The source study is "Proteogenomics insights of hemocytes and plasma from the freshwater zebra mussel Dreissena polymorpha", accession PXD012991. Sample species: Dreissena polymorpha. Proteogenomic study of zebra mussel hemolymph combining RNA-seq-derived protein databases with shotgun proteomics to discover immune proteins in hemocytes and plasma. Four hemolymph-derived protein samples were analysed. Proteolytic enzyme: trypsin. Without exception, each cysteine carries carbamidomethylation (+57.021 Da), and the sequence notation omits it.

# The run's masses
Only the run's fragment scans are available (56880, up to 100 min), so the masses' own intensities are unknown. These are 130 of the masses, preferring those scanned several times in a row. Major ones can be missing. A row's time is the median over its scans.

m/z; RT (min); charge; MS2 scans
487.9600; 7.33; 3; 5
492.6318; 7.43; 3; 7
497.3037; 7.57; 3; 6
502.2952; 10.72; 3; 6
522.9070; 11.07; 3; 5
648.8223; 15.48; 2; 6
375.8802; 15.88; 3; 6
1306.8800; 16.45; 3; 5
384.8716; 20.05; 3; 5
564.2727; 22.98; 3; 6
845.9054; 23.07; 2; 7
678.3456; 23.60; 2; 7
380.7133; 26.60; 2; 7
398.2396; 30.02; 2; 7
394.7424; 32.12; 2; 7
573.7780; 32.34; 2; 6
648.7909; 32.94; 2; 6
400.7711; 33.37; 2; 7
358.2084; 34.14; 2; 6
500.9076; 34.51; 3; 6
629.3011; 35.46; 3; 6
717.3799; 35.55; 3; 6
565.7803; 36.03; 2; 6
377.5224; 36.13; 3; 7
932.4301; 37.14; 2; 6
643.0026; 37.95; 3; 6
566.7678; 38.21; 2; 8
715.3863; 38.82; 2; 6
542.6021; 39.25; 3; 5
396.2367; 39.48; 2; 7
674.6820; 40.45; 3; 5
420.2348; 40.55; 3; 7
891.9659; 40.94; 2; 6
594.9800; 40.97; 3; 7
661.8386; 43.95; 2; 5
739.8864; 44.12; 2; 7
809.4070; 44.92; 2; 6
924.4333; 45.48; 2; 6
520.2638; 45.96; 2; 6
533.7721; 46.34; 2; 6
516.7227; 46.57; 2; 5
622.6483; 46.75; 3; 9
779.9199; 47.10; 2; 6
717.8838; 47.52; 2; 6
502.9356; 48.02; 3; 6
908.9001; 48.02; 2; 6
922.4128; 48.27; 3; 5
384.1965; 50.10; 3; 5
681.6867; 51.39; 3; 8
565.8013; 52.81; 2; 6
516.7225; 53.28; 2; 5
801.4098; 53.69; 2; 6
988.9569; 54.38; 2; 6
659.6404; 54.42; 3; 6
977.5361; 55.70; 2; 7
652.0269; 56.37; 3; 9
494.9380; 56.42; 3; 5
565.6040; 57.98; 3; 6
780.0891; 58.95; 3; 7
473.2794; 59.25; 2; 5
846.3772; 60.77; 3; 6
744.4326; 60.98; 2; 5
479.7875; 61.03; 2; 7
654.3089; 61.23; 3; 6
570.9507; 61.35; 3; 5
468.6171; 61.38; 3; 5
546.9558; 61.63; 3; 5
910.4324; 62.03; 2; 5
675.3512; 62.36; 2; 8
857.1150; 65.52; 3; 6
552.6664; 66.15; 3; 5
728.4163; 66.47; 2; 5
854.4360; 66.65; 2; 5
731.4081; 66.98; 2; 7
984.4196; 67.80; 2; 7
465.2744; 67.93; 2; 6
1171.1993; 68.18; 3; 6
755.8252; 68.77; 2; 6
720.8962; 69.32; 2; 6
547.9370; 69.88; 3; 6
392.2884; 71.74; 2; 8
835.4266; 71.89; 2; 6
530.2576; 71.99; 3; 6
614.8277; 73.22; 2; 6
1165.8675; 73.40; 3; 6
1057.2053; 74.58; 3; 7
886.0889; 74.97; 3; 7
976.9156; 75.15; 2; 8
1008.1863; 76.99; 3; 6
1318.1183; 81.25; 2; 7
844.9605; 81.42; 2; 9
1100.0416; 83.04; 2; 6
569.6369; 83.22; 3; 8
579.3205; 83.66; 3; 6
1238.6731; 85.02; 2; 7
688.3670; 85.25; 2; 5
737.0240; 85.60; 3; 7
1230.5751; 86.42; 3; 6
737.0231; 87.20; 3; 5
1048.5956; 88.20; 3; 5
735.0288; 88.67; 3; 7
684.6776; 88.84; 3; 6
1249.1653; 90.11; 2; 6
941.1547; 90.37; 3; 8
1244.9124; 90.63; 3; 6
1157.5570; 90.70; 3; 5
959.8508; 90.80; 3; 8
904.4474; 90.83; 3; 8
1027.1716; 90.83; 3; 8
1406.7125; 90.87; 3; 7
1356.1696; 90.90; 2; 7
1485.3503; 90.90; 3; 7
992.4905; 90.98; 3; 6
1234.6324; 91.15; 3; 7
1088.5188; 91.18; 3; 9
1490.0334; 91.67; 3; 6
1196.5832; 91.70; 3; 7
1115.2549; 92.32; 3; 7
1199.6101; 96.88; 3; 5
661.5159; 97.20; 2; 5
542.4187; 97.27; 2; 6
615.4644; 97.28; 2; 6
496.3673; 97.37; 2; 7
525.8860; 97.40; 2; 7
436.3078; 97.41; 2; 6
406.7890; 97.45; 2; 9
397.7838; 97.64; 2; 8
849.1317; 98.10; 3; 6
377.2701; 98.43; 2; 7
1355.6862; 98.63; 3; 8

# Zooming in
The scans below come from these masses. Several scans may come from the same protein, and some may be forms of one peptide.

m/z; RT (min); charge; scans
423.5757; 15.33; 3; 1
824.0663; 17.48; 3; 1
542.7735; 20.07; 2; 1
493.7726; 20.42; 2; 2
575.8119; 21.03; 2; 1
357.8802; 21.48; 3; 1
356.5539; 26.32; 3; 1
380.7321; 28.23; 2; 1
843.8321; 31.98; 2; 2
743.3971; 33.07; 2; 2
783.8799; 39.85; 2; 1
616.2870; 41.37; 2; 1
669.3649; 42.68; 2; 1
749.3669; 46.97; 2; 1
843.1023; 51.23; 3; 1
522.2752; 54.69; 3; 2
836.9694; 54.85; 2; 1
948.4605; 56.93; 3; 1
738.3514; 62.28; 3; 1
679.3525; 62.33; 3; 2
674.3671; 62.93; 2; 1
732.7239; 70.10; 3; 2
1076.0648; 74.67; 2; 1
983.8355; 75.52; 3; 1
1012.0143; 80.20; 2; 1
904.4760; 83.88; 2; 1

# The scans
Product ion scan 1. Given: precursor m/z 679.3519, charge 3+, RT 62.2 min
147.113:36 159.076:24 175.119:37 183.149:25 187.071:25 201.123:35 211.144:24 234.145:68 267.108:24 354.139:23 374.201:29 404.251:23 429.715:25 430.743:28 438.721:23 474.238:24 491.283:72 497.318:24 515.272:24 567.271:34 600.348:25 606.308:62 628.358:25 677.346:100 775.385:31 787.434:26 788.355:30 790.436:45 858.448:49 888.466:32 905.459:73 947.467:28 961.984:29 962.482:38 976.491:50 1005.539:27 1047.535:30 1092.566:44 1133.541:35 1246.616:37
Call: IPNRFPYTAADLADSGISK - 99%
Interpreted peaks: {"y1": 147.113, "internal AD-CO": 159.076, "a2": 183.149, "internal AD": 187.071, "internal IS": 201.123, "b2": 211.144, "y2": 234.145, "y4": 404.251, "y5": 491.283, "internal PNRF": 515.272, "y6": 606.308, "b5": 628.358, "y7": 677.346, "internal PNRFPY": 775.385, "y8": 790.436, "b7": 888.466, "y9": 905.459, "y18++": 961.984, "y18++ iso1": 962.482, "y10": 976.491, "y11": 1047.535, "b11": 1246.616}

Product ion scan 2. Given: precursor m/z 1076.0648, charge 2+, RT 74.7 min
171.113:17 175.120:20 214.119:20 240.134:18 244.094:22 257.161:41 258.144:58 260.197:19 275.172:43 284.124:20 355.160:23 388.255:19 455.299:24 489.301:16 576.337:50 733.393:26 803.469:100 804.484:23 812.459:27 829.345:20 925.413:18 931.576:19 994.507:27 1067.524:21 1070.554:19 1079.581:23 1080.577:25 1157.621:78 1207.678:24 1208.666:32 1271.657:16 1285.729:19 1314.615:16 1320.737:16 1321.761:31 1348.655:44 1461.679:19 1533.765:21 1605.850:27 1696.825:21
Call: KAAALYDFNPQEPGELFLK - 90%
Interpreted peaks: {"internal AAA": 214.119, "y2": 260.197, "internal EPG": 284.124, "internal PQE": 355.160, "b5": 455.299, "b7": 733.393, "y7": 803.469, "b9": 994.507, "y10": 1157.621, "y11": 1271.657, "b12": 1348.655, "y13": 1533.765, "y14": 1696.825}
Likely interfering peptide: AVQDDNWLKNEFISTIQK/2 at m/z 1075.05, with b2 171.113, y2 275.172, y3 388.255, y4 489.301, y5 576.337, b7 829.345, y9 1079.581, y10 1207.678

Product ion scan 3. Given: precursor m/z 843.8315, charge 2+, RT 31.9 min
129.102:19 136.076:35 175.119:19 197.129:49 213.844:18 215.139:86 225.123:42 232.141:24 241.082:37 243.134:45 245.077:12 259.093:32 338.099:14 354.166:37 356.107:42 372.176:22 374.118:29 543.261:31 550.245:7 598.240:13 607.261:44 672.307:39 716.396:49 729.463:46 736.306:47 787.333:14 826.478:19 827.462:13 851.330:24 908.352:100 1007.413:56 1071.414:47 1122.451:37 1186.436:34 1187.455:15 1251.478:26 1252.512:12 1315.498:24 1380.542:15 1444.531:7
Call: no peptide assigned

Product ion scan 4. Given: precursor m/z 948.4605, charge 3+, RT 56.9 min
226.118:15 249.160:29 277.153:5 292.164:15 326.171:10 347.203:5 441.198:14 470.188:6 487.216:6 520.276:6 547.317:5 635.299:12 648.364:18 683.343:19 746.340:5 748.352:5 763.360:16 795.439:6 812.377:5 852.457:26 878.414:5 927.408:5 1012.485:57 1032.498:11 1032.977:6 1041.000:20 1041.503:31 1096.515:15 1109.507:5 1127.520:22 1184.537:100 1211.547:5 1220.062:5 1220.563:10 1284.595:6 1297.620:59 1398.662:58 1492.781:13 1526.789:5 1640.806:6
Call: LYKDDQPLDDNKTLGDCGFTSLTAR - 99%
Interpreted peaks: {"internal QP": 226.118, "a2": 249.160, "b2": 277.153, "internal YK": 292.164, "internal PLD": 326.171, "y3": 347.203, "internal PLDD": 441.198, "internal KDDQ": 487.216, "b4": 520.276, "y5": 547.317, "b5": 635.299, "y6": 648.364, "b6-NH3": 746.340, "b6": 763.360, "y7": 795.439, "y8": 852.457, "y16++": 878.414, "y17-NH3++": 927.408, "y9": 1012.485, "y19-NH3++": 1032.498, "y19++": 1041.000, "y19++ iso1": 1041.503, "y20-NH3++": 1096.515, "y10-H2O": 1109.507, "y10": 1127.520, "y11": 1184.537, "y22-NH3++": 1211.547, "y22++": 1220.062, "y22++ iso1": 1220.563, "y12": 1297.620, "y13": 1398.662, "y15": 1640.806}

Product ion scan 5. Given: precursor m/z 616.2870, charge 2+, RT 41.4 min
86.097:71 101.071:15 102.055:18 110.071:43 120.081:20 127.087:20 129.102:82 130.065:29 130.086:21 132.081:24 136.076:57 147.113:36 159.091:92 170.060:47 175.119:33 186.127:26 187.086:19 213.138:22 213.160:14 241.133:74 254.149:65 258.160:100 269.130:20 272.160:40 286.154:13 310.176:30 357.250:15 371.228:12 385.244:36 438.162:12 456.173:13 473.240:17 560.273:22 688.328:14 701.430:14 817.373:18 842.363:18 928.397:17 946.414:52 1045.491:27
Call: WVEEQSYYK - 99%
Interpreted peaks: {"imm(Q)": 101.071, "imm(E)": 102.055, "y1-H2O": 129.102, "y1-NH3": 130.086, "imm(Y)": 136.076, "y1": 147.113, "imm(W)": 159.091, "a2": 258.160, "b2": 286.154, "y2": 310.176, "y3": 473.240, "y4": 560.273, "y5": 688.328, "y6": 817.373, "y7-H2O": 928.397, "y7": 946.414, "y8": 1045.491}

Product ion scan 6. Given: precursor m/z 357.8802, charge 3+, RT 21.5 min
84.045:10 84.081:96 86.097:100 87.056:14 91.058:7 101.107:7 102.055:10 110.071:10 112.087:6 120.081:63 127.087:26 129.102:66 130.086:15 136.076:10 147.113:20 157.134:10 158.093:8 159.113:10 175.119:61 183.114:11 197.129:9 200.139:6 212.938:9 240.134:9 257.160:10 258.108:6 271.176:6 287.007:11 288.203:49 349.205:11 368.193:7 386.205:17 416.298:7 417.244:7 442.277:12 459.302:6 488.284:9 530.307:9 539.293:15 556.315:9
Call: no confident match

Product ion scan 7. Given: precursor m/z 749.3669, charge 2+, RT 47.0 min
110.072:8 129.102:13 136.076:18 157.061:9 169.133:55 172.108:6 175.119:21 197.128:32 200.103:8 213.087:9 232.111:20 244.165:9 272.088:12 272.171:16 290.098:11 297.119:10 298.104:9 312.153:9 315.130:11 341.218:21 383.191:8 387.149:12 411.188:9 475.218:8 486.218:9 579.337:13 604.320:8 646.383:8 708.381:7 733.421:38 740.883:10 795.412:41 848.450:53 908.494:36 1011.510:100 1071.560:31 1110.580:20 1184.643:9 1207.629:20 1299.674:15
Call: SSDPVYDSTTAVVR isolated at M+1 - 99%
Interpreted peaks: {"imm(Y)": 136.076, "b2-H2O": 157.061, "internal PV-CO": 169.133, "y1": 175.119, "internal PV": 197.128, "internal DP": 213.087, "b3-H2O": 272.088, "b3": 290.098, "internal DPV": 312.153, "b4": 387.149, "internal DPVY": 475.218, "b5": 486.218, "y11++": 604.320, "y6": 646.383, "y7": 733.421, "y8": 848.450, "y9": 1011.510, "y10": 1110.580, "y11": 1207.629}

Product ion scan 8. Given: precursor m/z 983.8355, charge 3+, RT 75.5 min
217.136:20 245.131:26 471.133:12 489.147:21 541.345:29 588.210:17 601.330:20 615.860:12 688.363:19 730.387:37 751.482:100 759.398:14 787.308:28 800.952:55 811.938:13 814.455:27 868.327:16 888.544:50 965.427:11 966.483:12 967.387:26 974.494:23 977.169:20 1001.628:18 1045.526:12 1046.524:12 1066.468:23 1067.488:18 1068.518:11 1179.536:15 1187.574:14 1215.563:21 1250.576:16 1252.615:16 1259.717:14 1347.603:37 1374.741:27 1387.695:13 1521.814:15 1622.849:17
Call: VTNLSEDTRESDLQELFRPFGPIQR isolated at M+2 - 60%
Interpreted peaks: {"y10++": 615.860, "y13++": 800.952, "y7": 814.455, "prec-H2O+++": 977.169, "b11-NH3": 1215.563, "b12": 1347.603}

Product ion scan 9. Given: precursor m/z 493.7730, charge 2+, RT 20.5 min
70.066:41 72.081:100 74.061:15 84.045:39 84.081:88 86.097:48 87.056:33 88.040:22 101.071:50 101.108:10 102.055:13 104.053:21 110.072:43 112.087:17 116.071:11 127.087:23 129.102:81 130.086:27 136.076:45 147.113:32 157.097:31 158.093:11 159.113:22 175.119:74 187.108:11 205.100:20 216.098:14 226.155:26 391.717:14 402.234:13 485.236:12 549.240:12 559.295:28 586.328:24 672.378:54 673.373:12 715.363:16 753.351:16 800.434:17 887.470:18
Call: VSQLNNGVR - 99%
Interpreted peaks: {"imm(V)": 72.081, "imm(Q-NH3)": 84.045, "imm(L/I)": 86.097, "imm(N)": 87.056, "imm(Q)": 101.071, "imm(R-NH3)": 112.087, "y1-NH3": 158.093, "a2": 159.113, "y1": 175.119, "b2": 187.108, "y5": 559.295, "y6": 672.378, "y7": 800.434, "y8": 887.470}

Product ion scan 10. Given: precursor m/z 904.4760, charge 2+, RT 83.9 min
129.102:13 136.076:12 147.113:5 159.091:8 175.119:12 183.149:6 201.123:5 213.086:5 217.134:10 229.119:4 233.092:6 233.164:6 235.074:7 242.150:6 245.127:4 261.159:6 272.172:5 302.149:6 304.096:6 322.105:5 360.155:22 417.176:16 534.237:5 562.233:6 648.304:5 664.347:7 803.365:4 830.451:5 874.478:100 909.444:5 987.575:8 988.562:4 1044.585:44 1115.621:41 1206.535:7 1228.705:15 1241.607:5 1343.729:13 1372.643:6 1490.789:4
Call: YGPFDLAGIPIGAYTPR - 99%
Interpreted peaks: {"imm(Y)": 136.076, "y1": 175.119, "internal DL-CO": 201.123, "internal PF-CO": 217.134, "internal DL": 229.119, "internal LAG": 242.150, "internal PF": 245.127, "y2": 272.172, "internal GPF": 302.149, "internal PFD": 360.155, "internal GPFD": 417.176, "b5-H2O": 562.233, "y6": 664.347, "b8-H2O": 803.365, "y8": 874.478, "y10": 1044.585, "y11": 1115.621, "y12": 1228.705, "y13": 1343.729, "y14": 1490.789}

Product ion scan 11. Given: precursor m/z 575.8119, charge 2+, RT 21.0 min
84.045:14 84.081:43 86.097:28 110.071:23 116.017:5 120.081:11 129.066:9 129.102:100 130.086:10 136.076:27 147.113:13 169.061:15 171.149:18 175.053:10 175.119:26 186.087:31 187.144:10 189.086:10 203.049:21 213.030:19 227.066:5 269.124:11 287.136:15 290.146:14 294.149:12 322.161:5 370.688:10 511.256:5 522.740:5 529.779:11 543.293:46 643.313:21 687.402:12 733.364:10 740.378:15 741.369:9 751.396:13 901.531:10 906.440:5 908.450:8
Call: GQTITLKDM[Oxidation]K - 99%
Interpreted peaks: {"imm(Q-NH3)": 84.045, "imm(K-NH3)": 84.081, "imm(L/I)": 86.097, "y1-H2O": 129.102, "y1-NH3": 130.086, "y1": 147.113, "b2-NH3": 169.061, "b2": 186.087, "b3-H2O": 269.124, "b3": 287.136, "y2": 294.149, "y6-CH4SO": 687.402, "y6": 751.396, "y8-CH4SO": 901.531}

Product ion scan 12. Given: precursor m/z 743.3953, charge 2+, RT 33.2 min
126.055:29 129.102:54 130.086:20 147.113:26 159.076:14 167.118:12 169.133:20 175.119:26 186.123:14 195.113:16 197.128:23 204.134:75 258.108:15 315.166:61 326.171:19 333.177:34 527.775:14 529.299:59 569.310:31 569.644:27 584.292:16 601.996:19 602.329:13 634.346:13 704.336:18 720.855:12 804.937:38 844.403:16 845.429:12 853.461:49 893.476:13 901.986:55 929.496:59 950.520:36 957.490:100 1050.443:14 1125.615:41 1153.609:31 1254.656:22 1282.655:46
Call: ANNQRPYLPVEGK - 99%
Interpreted peaks: {"y1-H2O": 129.102, "y1-NH3": 130.086, "y1": 147.113, "internal PV-CO": 169.133, "y2-H2O": 186.123, "internal PV": 197.128, "y2": 204.134, "y3-H2O": 315.166, "internal PVE": 326.171, "y3": 333.177, "b9++": 527.775, "y5": 529.299, "b5": 584.292, "b7": 844.403, "a8": 929.496, "b8": 957.490, "a10": 1125.615, "b10": 1153.609, "a11": 1254.656, "b11": 1282.655}

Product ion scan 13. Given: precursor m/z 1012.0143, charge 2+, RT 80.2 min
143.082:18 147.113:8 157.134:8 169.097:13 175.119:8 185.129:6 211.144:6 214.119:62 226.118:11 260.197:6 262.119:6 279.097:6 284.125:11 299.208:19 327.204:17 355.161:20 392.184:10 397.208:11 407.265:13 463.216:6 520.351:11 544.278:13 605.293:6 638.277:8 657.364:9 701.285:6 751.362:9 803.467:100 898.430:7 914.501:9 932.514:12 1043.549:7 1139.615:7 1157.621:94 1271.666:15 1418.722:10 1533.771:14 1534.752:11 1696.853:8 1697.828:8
Against scan 2, this peptide measures about 128.10 Da lighter. Recurring here: scan 2's y2, y7, y10, y11 and y13. Moved by the same mass: scan 2's b5 to 327.204 (b4 here), b7 to 605.293 (b6 here).
Call: AAALYDFNPQEPGELFLK - 99%
Interpreted peaks: {"b2": 143.082, "y1": 147.113, "internal AL-CO": 157.134, "internal AL": 185.129, "b3": 214.119, "internal PQ": 226.118, "y2": 260.197, "internal FN": 262.119, "internal YD": 279.097, "internal EPG": 284.125, "a4": 299.208, "b4": 327.204, "internal PQE": 355.161, "internal LYD": 392.184, "internal PGEL": 397.208, "y3": 407.265, "internal ALYD": 463.216, "y4": 520.351, "internal PGELF": 544.278, "b6": 605.293, "internal PQEPGE": 638.277, "internal PGELFL": 657.364, "y7": 803.467, "y8-H2O": 914.501, "y8": 932.514, "y9-NH3": 1043.549, "y10-H2O": 1139.615, "y10": 1157.621, "y11": 1271.666, "y12": 1418.722, "y13": 1533.771}

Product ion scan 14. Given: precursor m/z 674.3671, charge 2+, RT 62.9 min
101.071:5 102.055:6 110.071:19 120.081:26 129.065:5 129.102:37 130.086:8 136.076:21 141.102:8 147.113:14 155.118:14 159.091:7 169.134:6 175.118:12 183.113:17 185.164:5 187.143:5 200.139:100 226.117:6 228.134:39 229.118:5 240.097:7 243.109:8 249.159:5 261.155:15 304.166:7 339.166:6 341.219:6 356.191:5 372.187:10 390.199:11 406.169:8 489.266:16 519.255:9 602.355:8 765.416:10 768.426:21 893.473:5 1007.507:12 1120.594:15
Call: NILNQYLVENK - 99%
Interpreted peaks: {"imm(Q)": 101.071, "imm(E)": 102.055, "y1-H2O": 129.102, "y1-NH3": 130.086, "imm(Y)": 136.076, "y1": 147.113, "a2": 200.139, "b2": 228.134, "internal VE": 229.118, "internal NQ": 243.109, "y2": 261.155, "b3": 341.219, "internal LNQ": 356.191, "y3-H2O": 372.187, "y3": 390.199, "internal NQY": 406.169, "y4": 489.266, "internal LNQY": 519.255, "y5": 602.355, "y6": 765.416, "y7": 893.473, "y8": 1007.507, "y9": 1120.594}

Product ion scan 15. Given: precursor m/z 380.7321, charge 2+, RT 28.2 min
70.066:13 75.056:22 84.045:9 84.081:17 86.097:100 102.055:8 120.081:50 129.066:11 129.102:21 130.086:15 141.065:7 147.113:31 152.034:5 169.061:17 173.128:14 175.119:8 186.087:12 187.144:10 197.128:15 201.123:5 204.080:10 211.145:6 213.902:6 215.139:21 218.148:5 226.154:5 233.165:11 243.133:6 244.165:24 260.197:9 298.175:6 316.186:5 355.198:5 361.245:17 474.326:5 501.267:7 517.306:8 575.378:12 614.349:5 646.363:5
Against scan 11, this peptide measures about 390.16 Da lighter. Shared peaks include that scan's b2 and y1. Moved by the same mass: that scan's y6 to 361.245 (y3 here).
Call: GQTITLK - 95%
Interpreted peaks: {"imm(Q-NH3)": 84.045, "imm(K-NH3)": 84.081, "imm(L/I)": 86.097, "y1-H2O": 129.102, "y1-NH3": 130.086, "y1": 147.113, "b2-NH3": 169.061, "b2": 186.087, "internal TI-CO": 187.144, "internal TI-H2O": 197.128, "internal TI": 215.139, "y2": 260.197, "internal TIT-H2O": 298.175, "internal TIT": 316.186, "y3": 361.245, "y4": 474.326, "b5": 501.267, "y5": 575.378, "b6": 614.349}

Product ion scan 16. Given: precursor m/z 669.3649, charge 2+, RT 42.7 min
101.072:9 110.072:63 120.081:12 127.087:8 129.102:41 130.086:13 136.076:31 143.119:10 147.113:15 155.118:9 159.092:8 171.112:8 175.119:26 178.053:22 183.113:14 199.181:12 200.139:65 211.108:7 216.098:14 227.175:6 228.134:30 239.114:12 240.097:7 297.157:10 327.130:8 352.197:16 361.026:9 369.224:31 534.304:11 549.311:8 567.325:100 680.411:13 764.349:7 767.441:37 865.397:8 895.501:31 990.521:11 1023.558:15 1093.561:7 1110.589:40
Call: NLSQQSIPTPPR - 99%
Interpreted peaks: {"imm(Q)": 101.072, "y1": 175.119, "a2": 200.139, "b2-NH3": 211.108, "internal SQ": 216.098, "b2": 228.134, "b3-H2O": 297.157, "y3-NH3": 352.197, "y3": 369.224, "y5-H2O": 549.311, "y5": 567.325, "y6": 680.411, "y7": 767.441, "y8": 895.501, "y9": 1023.558, "y10-NH3": 1093.561, "y10": 1110.589}

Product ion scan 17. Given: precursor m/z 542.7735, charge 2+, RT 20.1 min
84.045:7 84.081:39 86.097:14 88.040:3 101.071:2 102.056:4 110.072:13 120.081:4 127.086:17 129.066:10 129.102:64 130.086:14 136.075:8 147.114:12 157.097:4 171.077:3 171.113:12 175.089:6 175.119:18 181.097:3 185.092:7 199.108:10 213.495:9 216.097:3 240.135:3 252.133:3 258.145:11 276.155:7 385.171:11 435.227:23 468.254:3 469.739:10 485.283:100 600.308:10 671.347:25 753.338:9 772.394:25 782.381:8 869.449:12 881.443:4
Call: AGSPTADPNVR - 99%
Interpreted peaks: {"imm(D)": 88.040, "a2": 101.071, "b2": 129.066, "internal SP-CO": 157.097, "internal PT-CO": 171.113, "y1": 175.119, "internal PT-H2O": 181.097, "internal SP": 185.092, "internal PT": 199.108, "b3": 216.097, "internal PTAD": 385.171, "y8++": 435.227, "y4-NH3": 468.254, "y9-H2O++": 469.739, "y4": 485.283, "y5": 600.308, "y6": 671.347, "y7": 772.394, "y8": 869.449}

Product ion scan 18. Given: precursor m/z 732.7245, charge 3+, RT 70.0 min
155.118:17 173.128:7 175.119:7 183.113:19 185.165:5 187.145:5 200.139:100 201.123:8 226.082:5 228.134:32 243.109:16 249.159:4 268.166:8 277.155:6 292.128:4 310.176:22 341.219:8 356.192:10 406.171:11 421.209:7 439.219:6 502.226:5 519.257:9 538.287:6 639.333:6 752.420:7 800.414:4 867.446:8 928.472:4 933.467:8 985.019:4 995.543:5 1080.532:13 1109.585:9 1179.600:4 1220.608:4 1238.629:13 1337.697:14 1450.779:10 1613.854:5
Against scan 14, this peptide measures about 848.43 Da heavier. Recurring here: that scan's b2 and b3. Shifted by that mass: that scan's y1 to 995.543 (y8 here), y2 to 1109.585 (y9 here), y3 to 1238.629 (y10 here), y4 to 1337.697 (y11 here), y5 to 1450.779 (y12 here).
Call: NILNQYLVENKDLTVEYK - 99%
Interpreted peaks: {"internal TV-CO": 173.128, "internal TV-H2O": 183.113, "a2": 200.139, "internal TV": 201.123, "b2": 228.134, "internal NQ": 243.109, "internal YL-CO": 249.159, "internal YL": 277.155, "internal QY": 292.128, "y2": 310.176, "b3": 341.219, "internal LNQ": 356.192, "internal NQY": 406.171, "y3-H2O": 421.209, "y3": 439.219, "internal LNQY": 519.257, "y4": 538.287, "y5": 639.333, "y6": 752.420, "y7": 867.446, "y15++": 928.472, "y16++": 985.019, "y8": 995.543, "y9": 1109.585, "y10-H2O": 1220.608, "y10": 1238.629, "y11": 1337.697, "y12": 1450.779, "y13": 1613.854}

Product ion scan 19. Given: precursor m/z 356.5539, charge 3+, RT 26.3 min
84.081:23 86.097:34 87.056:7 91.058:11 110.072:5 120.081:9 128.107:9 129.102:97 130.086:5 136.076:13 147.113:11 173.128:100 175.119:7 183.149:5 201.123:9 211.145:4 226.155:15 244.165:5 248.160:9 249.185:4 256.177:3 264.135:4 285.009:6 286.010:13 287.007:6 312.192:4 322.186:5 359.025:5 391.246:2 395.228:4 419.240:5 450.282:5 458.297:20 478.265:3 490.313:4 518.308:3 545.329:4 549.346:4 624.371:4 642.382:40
Call: SIPKPSPITK - 99%
Interpreted peaks: {"imm(K-NH3)": 84.081, "imm(L/I)": 86.097, "y1-H2O": 129.102, "y1-NH3": 130.086, "y1": 147.113, "a2": 173.128, "internal IP-CO": 183.149, "b2": 201.123, "internal IP": 211.145, "internal PK": 226.155, "y2": 248.160, "internal PIT": 312.192, "internal PSPI": 395.228, "y4": 458.297, "y5": 545.329, "y6-H2O": 624.371, "y6": 642.382}

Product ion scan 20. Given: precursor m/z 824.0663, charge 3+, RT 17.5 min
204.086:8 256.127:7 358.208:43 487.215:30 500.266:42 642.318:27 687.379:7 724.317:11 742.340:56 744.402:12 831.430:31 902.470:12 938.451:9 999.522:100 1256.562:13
Call: KQDDPGTPVGGGSSSTPASGGGSKPGGK - 90%
Interpreted peaks: {"internal PGT": 256.127, "y4": 358.208, "b4": 487.215, "y12++": 500.266, "y8": 687.379, "b7-H2O": 724.317, "b7": 742.340, "y9": 744.402, "y10": 831.430, "y11": 902.470, "b9": 938.451, "y12": 999.522}

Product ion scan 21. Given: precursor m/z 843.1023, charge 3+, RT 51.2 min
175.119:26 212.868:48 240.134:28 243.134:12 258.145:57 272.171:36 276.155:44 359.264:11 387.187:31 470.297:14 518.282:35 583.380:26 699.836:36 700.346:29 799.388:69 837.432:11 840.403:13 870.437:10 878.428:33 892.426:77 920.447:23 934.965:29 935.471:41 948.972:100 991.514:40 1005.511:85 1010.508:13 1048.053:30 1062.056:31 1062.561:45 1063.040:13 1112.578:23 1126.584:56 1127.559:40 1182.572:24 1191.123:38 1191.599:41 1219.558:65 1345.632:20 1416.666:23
Call: LRQQQEQSERDAQWLILEEK - 90%
Interpreted peaks: {"internal LE": 243.134, "y2-H2O": 258.145, "y2": 276.155, "y3-H2O": 387.187, "y4": 518.282, "b11++": 699.836, "b13++": 799.388, "prec-NH3+++": 837.432, "b14++": 892.426, "b15++": 948.972, "b16++": 1005.511, "b17++": 1062.056, "b17++ iso1": 1062.561, "b18++": 1126.584, "b19-NH3++": 1182.572}

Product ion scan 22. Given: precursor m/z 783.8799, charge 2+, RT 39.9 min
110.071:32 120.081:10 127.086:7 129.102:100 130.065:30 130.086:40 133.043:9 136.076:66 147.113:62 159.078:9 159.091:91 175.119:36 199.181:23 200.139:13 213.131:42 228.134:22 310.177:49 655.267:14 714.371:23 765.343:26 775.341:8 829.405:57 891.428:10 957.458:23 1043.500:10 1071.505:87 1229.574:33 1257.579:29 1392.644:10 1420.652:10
Call: ILSREDDQNWYK - 95%
Interpreted peaks: {"y1-H2O": 129.102, "y1-NH3": 130.086, "imm(Y)": 136.076, "y1": 147.113, "imm(W)": 159.091, "a2": 199.181, "y2": 310.177, "b6": 714.371, "b7": 829.405, "b8": 957.458, "b9": 1071.505, "b10": 1257.579, "a11": 1392.644, "b11": 1420.652}

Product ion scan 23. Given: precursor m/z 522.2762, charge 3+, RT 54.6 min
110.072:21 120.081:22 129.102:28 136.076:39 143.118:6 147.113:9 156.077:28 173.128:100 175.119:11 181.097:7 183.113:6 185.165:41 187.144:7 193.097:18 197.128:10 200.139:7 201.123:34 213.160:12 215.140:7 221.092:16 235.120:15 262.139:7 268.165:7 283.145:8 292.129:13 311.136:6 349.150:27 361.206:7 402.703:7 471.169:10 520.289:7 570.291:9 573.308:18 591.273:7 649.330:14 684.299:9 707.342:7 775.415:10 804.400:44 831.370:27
Call: SLIGYQVPHTLAEH - 90%
Interpreted peaks: {"imm(H)": 110.072, "imm(Y)": 136.076, "y1": 156.077, "a2": 173.128, "b2-H2O": 183.113, "internal TL-CO": 187.144, "internal GY-CO": 193.097, "internal VP": 197.128, "b2": 201.123, "internal TL": 215.140, "internal GY": 221.092, "internal PH": 235.120, "internal YQ": 292.129, "internal GYQ": 349.150, "y7++": 402.703, "internal PHTLA": 520.289, "y5": 570.291, "internal PHTLAE": 649.330, "y6": 707.342, "y7": 804.400}

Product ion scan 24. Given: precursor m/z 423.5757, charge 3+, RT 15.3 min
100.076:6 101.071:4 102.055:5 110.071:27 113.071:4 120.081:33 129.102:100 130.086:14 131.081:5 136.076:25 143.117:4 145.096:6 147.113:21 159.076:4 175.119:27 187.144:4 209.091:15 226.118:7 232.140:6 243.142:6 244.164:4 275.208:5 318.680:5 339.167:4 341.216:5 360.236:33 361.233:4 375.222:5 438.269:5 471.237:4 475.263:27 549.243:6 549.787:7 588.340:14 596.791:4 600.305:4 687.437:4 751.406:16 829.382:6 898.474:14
Call: none found

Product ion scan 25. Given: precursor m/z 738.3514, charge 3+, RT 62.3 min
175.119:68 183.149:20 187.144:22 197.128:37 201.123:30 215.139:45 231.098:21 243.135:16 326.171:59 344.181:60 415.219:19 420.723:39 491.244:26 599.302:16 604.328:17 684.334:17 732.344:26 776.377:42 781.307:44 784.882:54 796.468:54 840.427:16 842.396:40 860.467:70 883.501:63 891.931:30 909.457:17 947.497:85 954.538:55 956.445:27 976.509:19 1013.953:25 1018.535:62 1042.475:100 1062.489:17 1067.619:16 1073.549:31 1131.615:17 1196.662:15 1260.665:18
Call: KGDEVDIEEEIDRHWWR isolated at M+1 - 99%
Interpreted peaks: {"y1": 175.119, "y5++": 420.723, "y8++": 599.302, "y4": 684.334, "prec-NH3+++": 732.344, "y11-NH3++": 776.377, "y11++": 784.882, "y5": 840.427, "y12++": 842.396, "y13++": 891.931, "y14++": 956.445, "y15++": 1013.953, "y16++": 1042.475}

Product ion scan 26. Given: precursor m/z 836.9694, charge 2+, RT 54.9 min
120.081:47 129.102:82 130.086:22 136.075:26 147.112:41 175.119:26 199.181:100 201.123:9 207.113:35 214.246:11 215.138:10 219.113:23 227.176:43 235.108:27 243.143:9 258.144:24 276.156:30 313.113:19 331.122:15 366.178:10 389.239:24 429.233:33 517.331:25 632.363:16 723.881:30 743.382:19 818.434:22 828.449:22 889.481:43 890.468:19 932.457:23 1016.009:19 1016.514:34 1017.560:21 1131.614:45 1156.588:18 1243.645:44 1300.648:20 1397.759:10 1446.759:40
Call: LISDINKAWDKLEK - 99%
Interpreted peaks: {"y1-H2O": 129.102, "y1-NH3": 130.086, "y1": 147.112, "a2": 199.181, "internal IS": 201.123, "b2": 227.176, "internal NK": 243.143, "y2-H2O": 258.144, "y2": 276.156, "y3": 389.239, "b4": 429.233, "y4": 517.331, "y5": 632.363, "y12++": 723.881, "y6": 818.434, "prec-NH3++": 828.449, "y7": 889.481, "y8": 1017.560, "y9": 1131.614, "b10": 1156.588, "b12": 1397.759, "y12": 1446.759}

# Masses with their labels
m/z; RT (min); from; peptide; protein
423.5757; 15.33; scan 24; unknown; -
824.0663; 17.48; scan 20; KQDDPGTPVGGGSSSTPASGGGSKPGGK; Eukaryotic translation initiation factor 3 subunit G (A0A9D4J7Q0)
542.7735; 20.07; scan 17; AGSPTADPNVR; Growth factor receptor-bound protein 2 (A0A9D4RHJ1)
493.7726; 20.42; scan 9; VSQLNNGVR; non-specific protein-tyrosine kinase (A0A9D4H8F9)
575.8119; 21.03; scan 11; GQTITLKDM[Oxidation]K; Growth factor receptor-bound protein 2 (A0A9D4RHJ1)
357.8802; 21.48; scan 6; unknown; -
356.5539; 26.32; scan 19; SIPKPSPITK; non-specific protein-tyrosine kinase (A0A9D4H8F9)
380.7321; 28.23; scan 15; GQTITLK; Growth factor receptor-bound protein 2 (A0A9D4RHJ1)
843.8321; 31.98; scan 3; unknown; -
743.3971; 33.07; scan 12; ANNQRPYLPVEGK; Uncharacterized protein (A0A9D4LFZ0)
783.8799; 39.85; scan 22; ILSREDDQNWYK; Growth factor receptor-bound protein 2 (A0A9D4RHJ1)
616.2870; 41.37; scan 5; WVEEQSYYK; non-specific protein-tyrosine kinase (A0A9D4H8F9)
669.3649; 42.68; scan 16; NLSQQSIPTPPR; non-specific protein-tyrosine kinase (A0A9D4H8F9)
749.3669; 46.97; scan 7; SSDPVYDSTTAVVR isolated at M+1; non-specific protein-tyrosine kinase (A0A9D4H8F9)
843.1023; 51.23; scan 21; LRQQQEQSERDAQWLILEEK; non-specific protein-tyrosine kinase (A0A9D4H8F9)
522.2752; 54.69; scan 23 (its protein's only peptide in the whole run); SLIGYQVPHTLAEH; Uncharacterized protein (A0A9D4E9Q6) (rests on one peptide)
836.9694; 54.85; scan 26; LISDINKAWDKLEK; Uncharacterized protein (A0A9D4LFZ0)
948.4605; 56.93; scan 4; LYKDDQPLDDNKTLGDCGFTSLTAR; Elongin-B (A0A9D4N6W4)
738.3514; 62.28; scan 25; KGDEVDIEEEIDRHWWR isolated at M+1; Growth factor receptor-bound protein 2 (A0A9D4RHJ1)
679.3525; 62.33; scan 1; IPNRFPYTAADLADSGISK; non-specific protein-tyrosine kinase (A0A9D4H8F9)
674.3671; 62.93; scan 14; NILNQYLVENK; Translocon-associated protein subunit beta (A0A9D4KIL4)
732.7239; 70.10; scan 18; NILNQYLVENKDLTVEYK; Translocon-associated protein subunit beta (A0A9D4KIL4)
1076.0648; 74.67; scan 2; KAAALYDFNPQEPGELFLK; Growth factor receptor-bound protein 2 (A0A9D4RHJ1)
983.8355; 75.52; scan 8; VTNLSEDTRESDLQELFRPFGPIQR isolated at M+2 (uncertain); Eukaryotic translation initiation factor 3 subunit G (A0A9D4J7Q0), if the peptide is right
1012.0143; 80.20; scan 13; AAALYDFNPQEPGELFLK; Growth factor receptor-bound protein 2 (A0A9D4RHJ1)
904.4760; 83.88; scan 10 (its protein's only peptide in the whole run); YGPFDLAGIPIGAYTPR; Metallo-beta-lactamase domain-containing protein (A0A9D4L3P1) (rests on one peptide)

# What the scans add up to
- Scans 1, 5, 7, 9, 16, 19 and 21: 7 peptides of non-specific protein-tyrosine kinase (DPMN_104811, A0A9D4H8F9). These scans cover residues 534-542, 699-710, 798-816, 856-875, 950-959, 965-978 and 1088-1096 of its 1096 residues.
- Scans 2, 11, 13, 15, 17, 22 and 25: 7 peptides of Growth factor receptor-bound protein 2 (DPMN_030915, A0A9D4RHJ1). These scans cover residues 27-38, 149-158 and 162-208 of its 246 residues.
- Scans 12 and 26: 2 peptides of Uncharacterized protein (DPMN_099625, A0A9D4LFZ0). These scans cover residues 11-37 of its 75 residues.
- Scans 14 and 18: 2 peptides of Translocon-associated protein subunit beta (DPMN_114027, A0A9D4KIL4). These scans cover residues 33-50 of its 188 residues.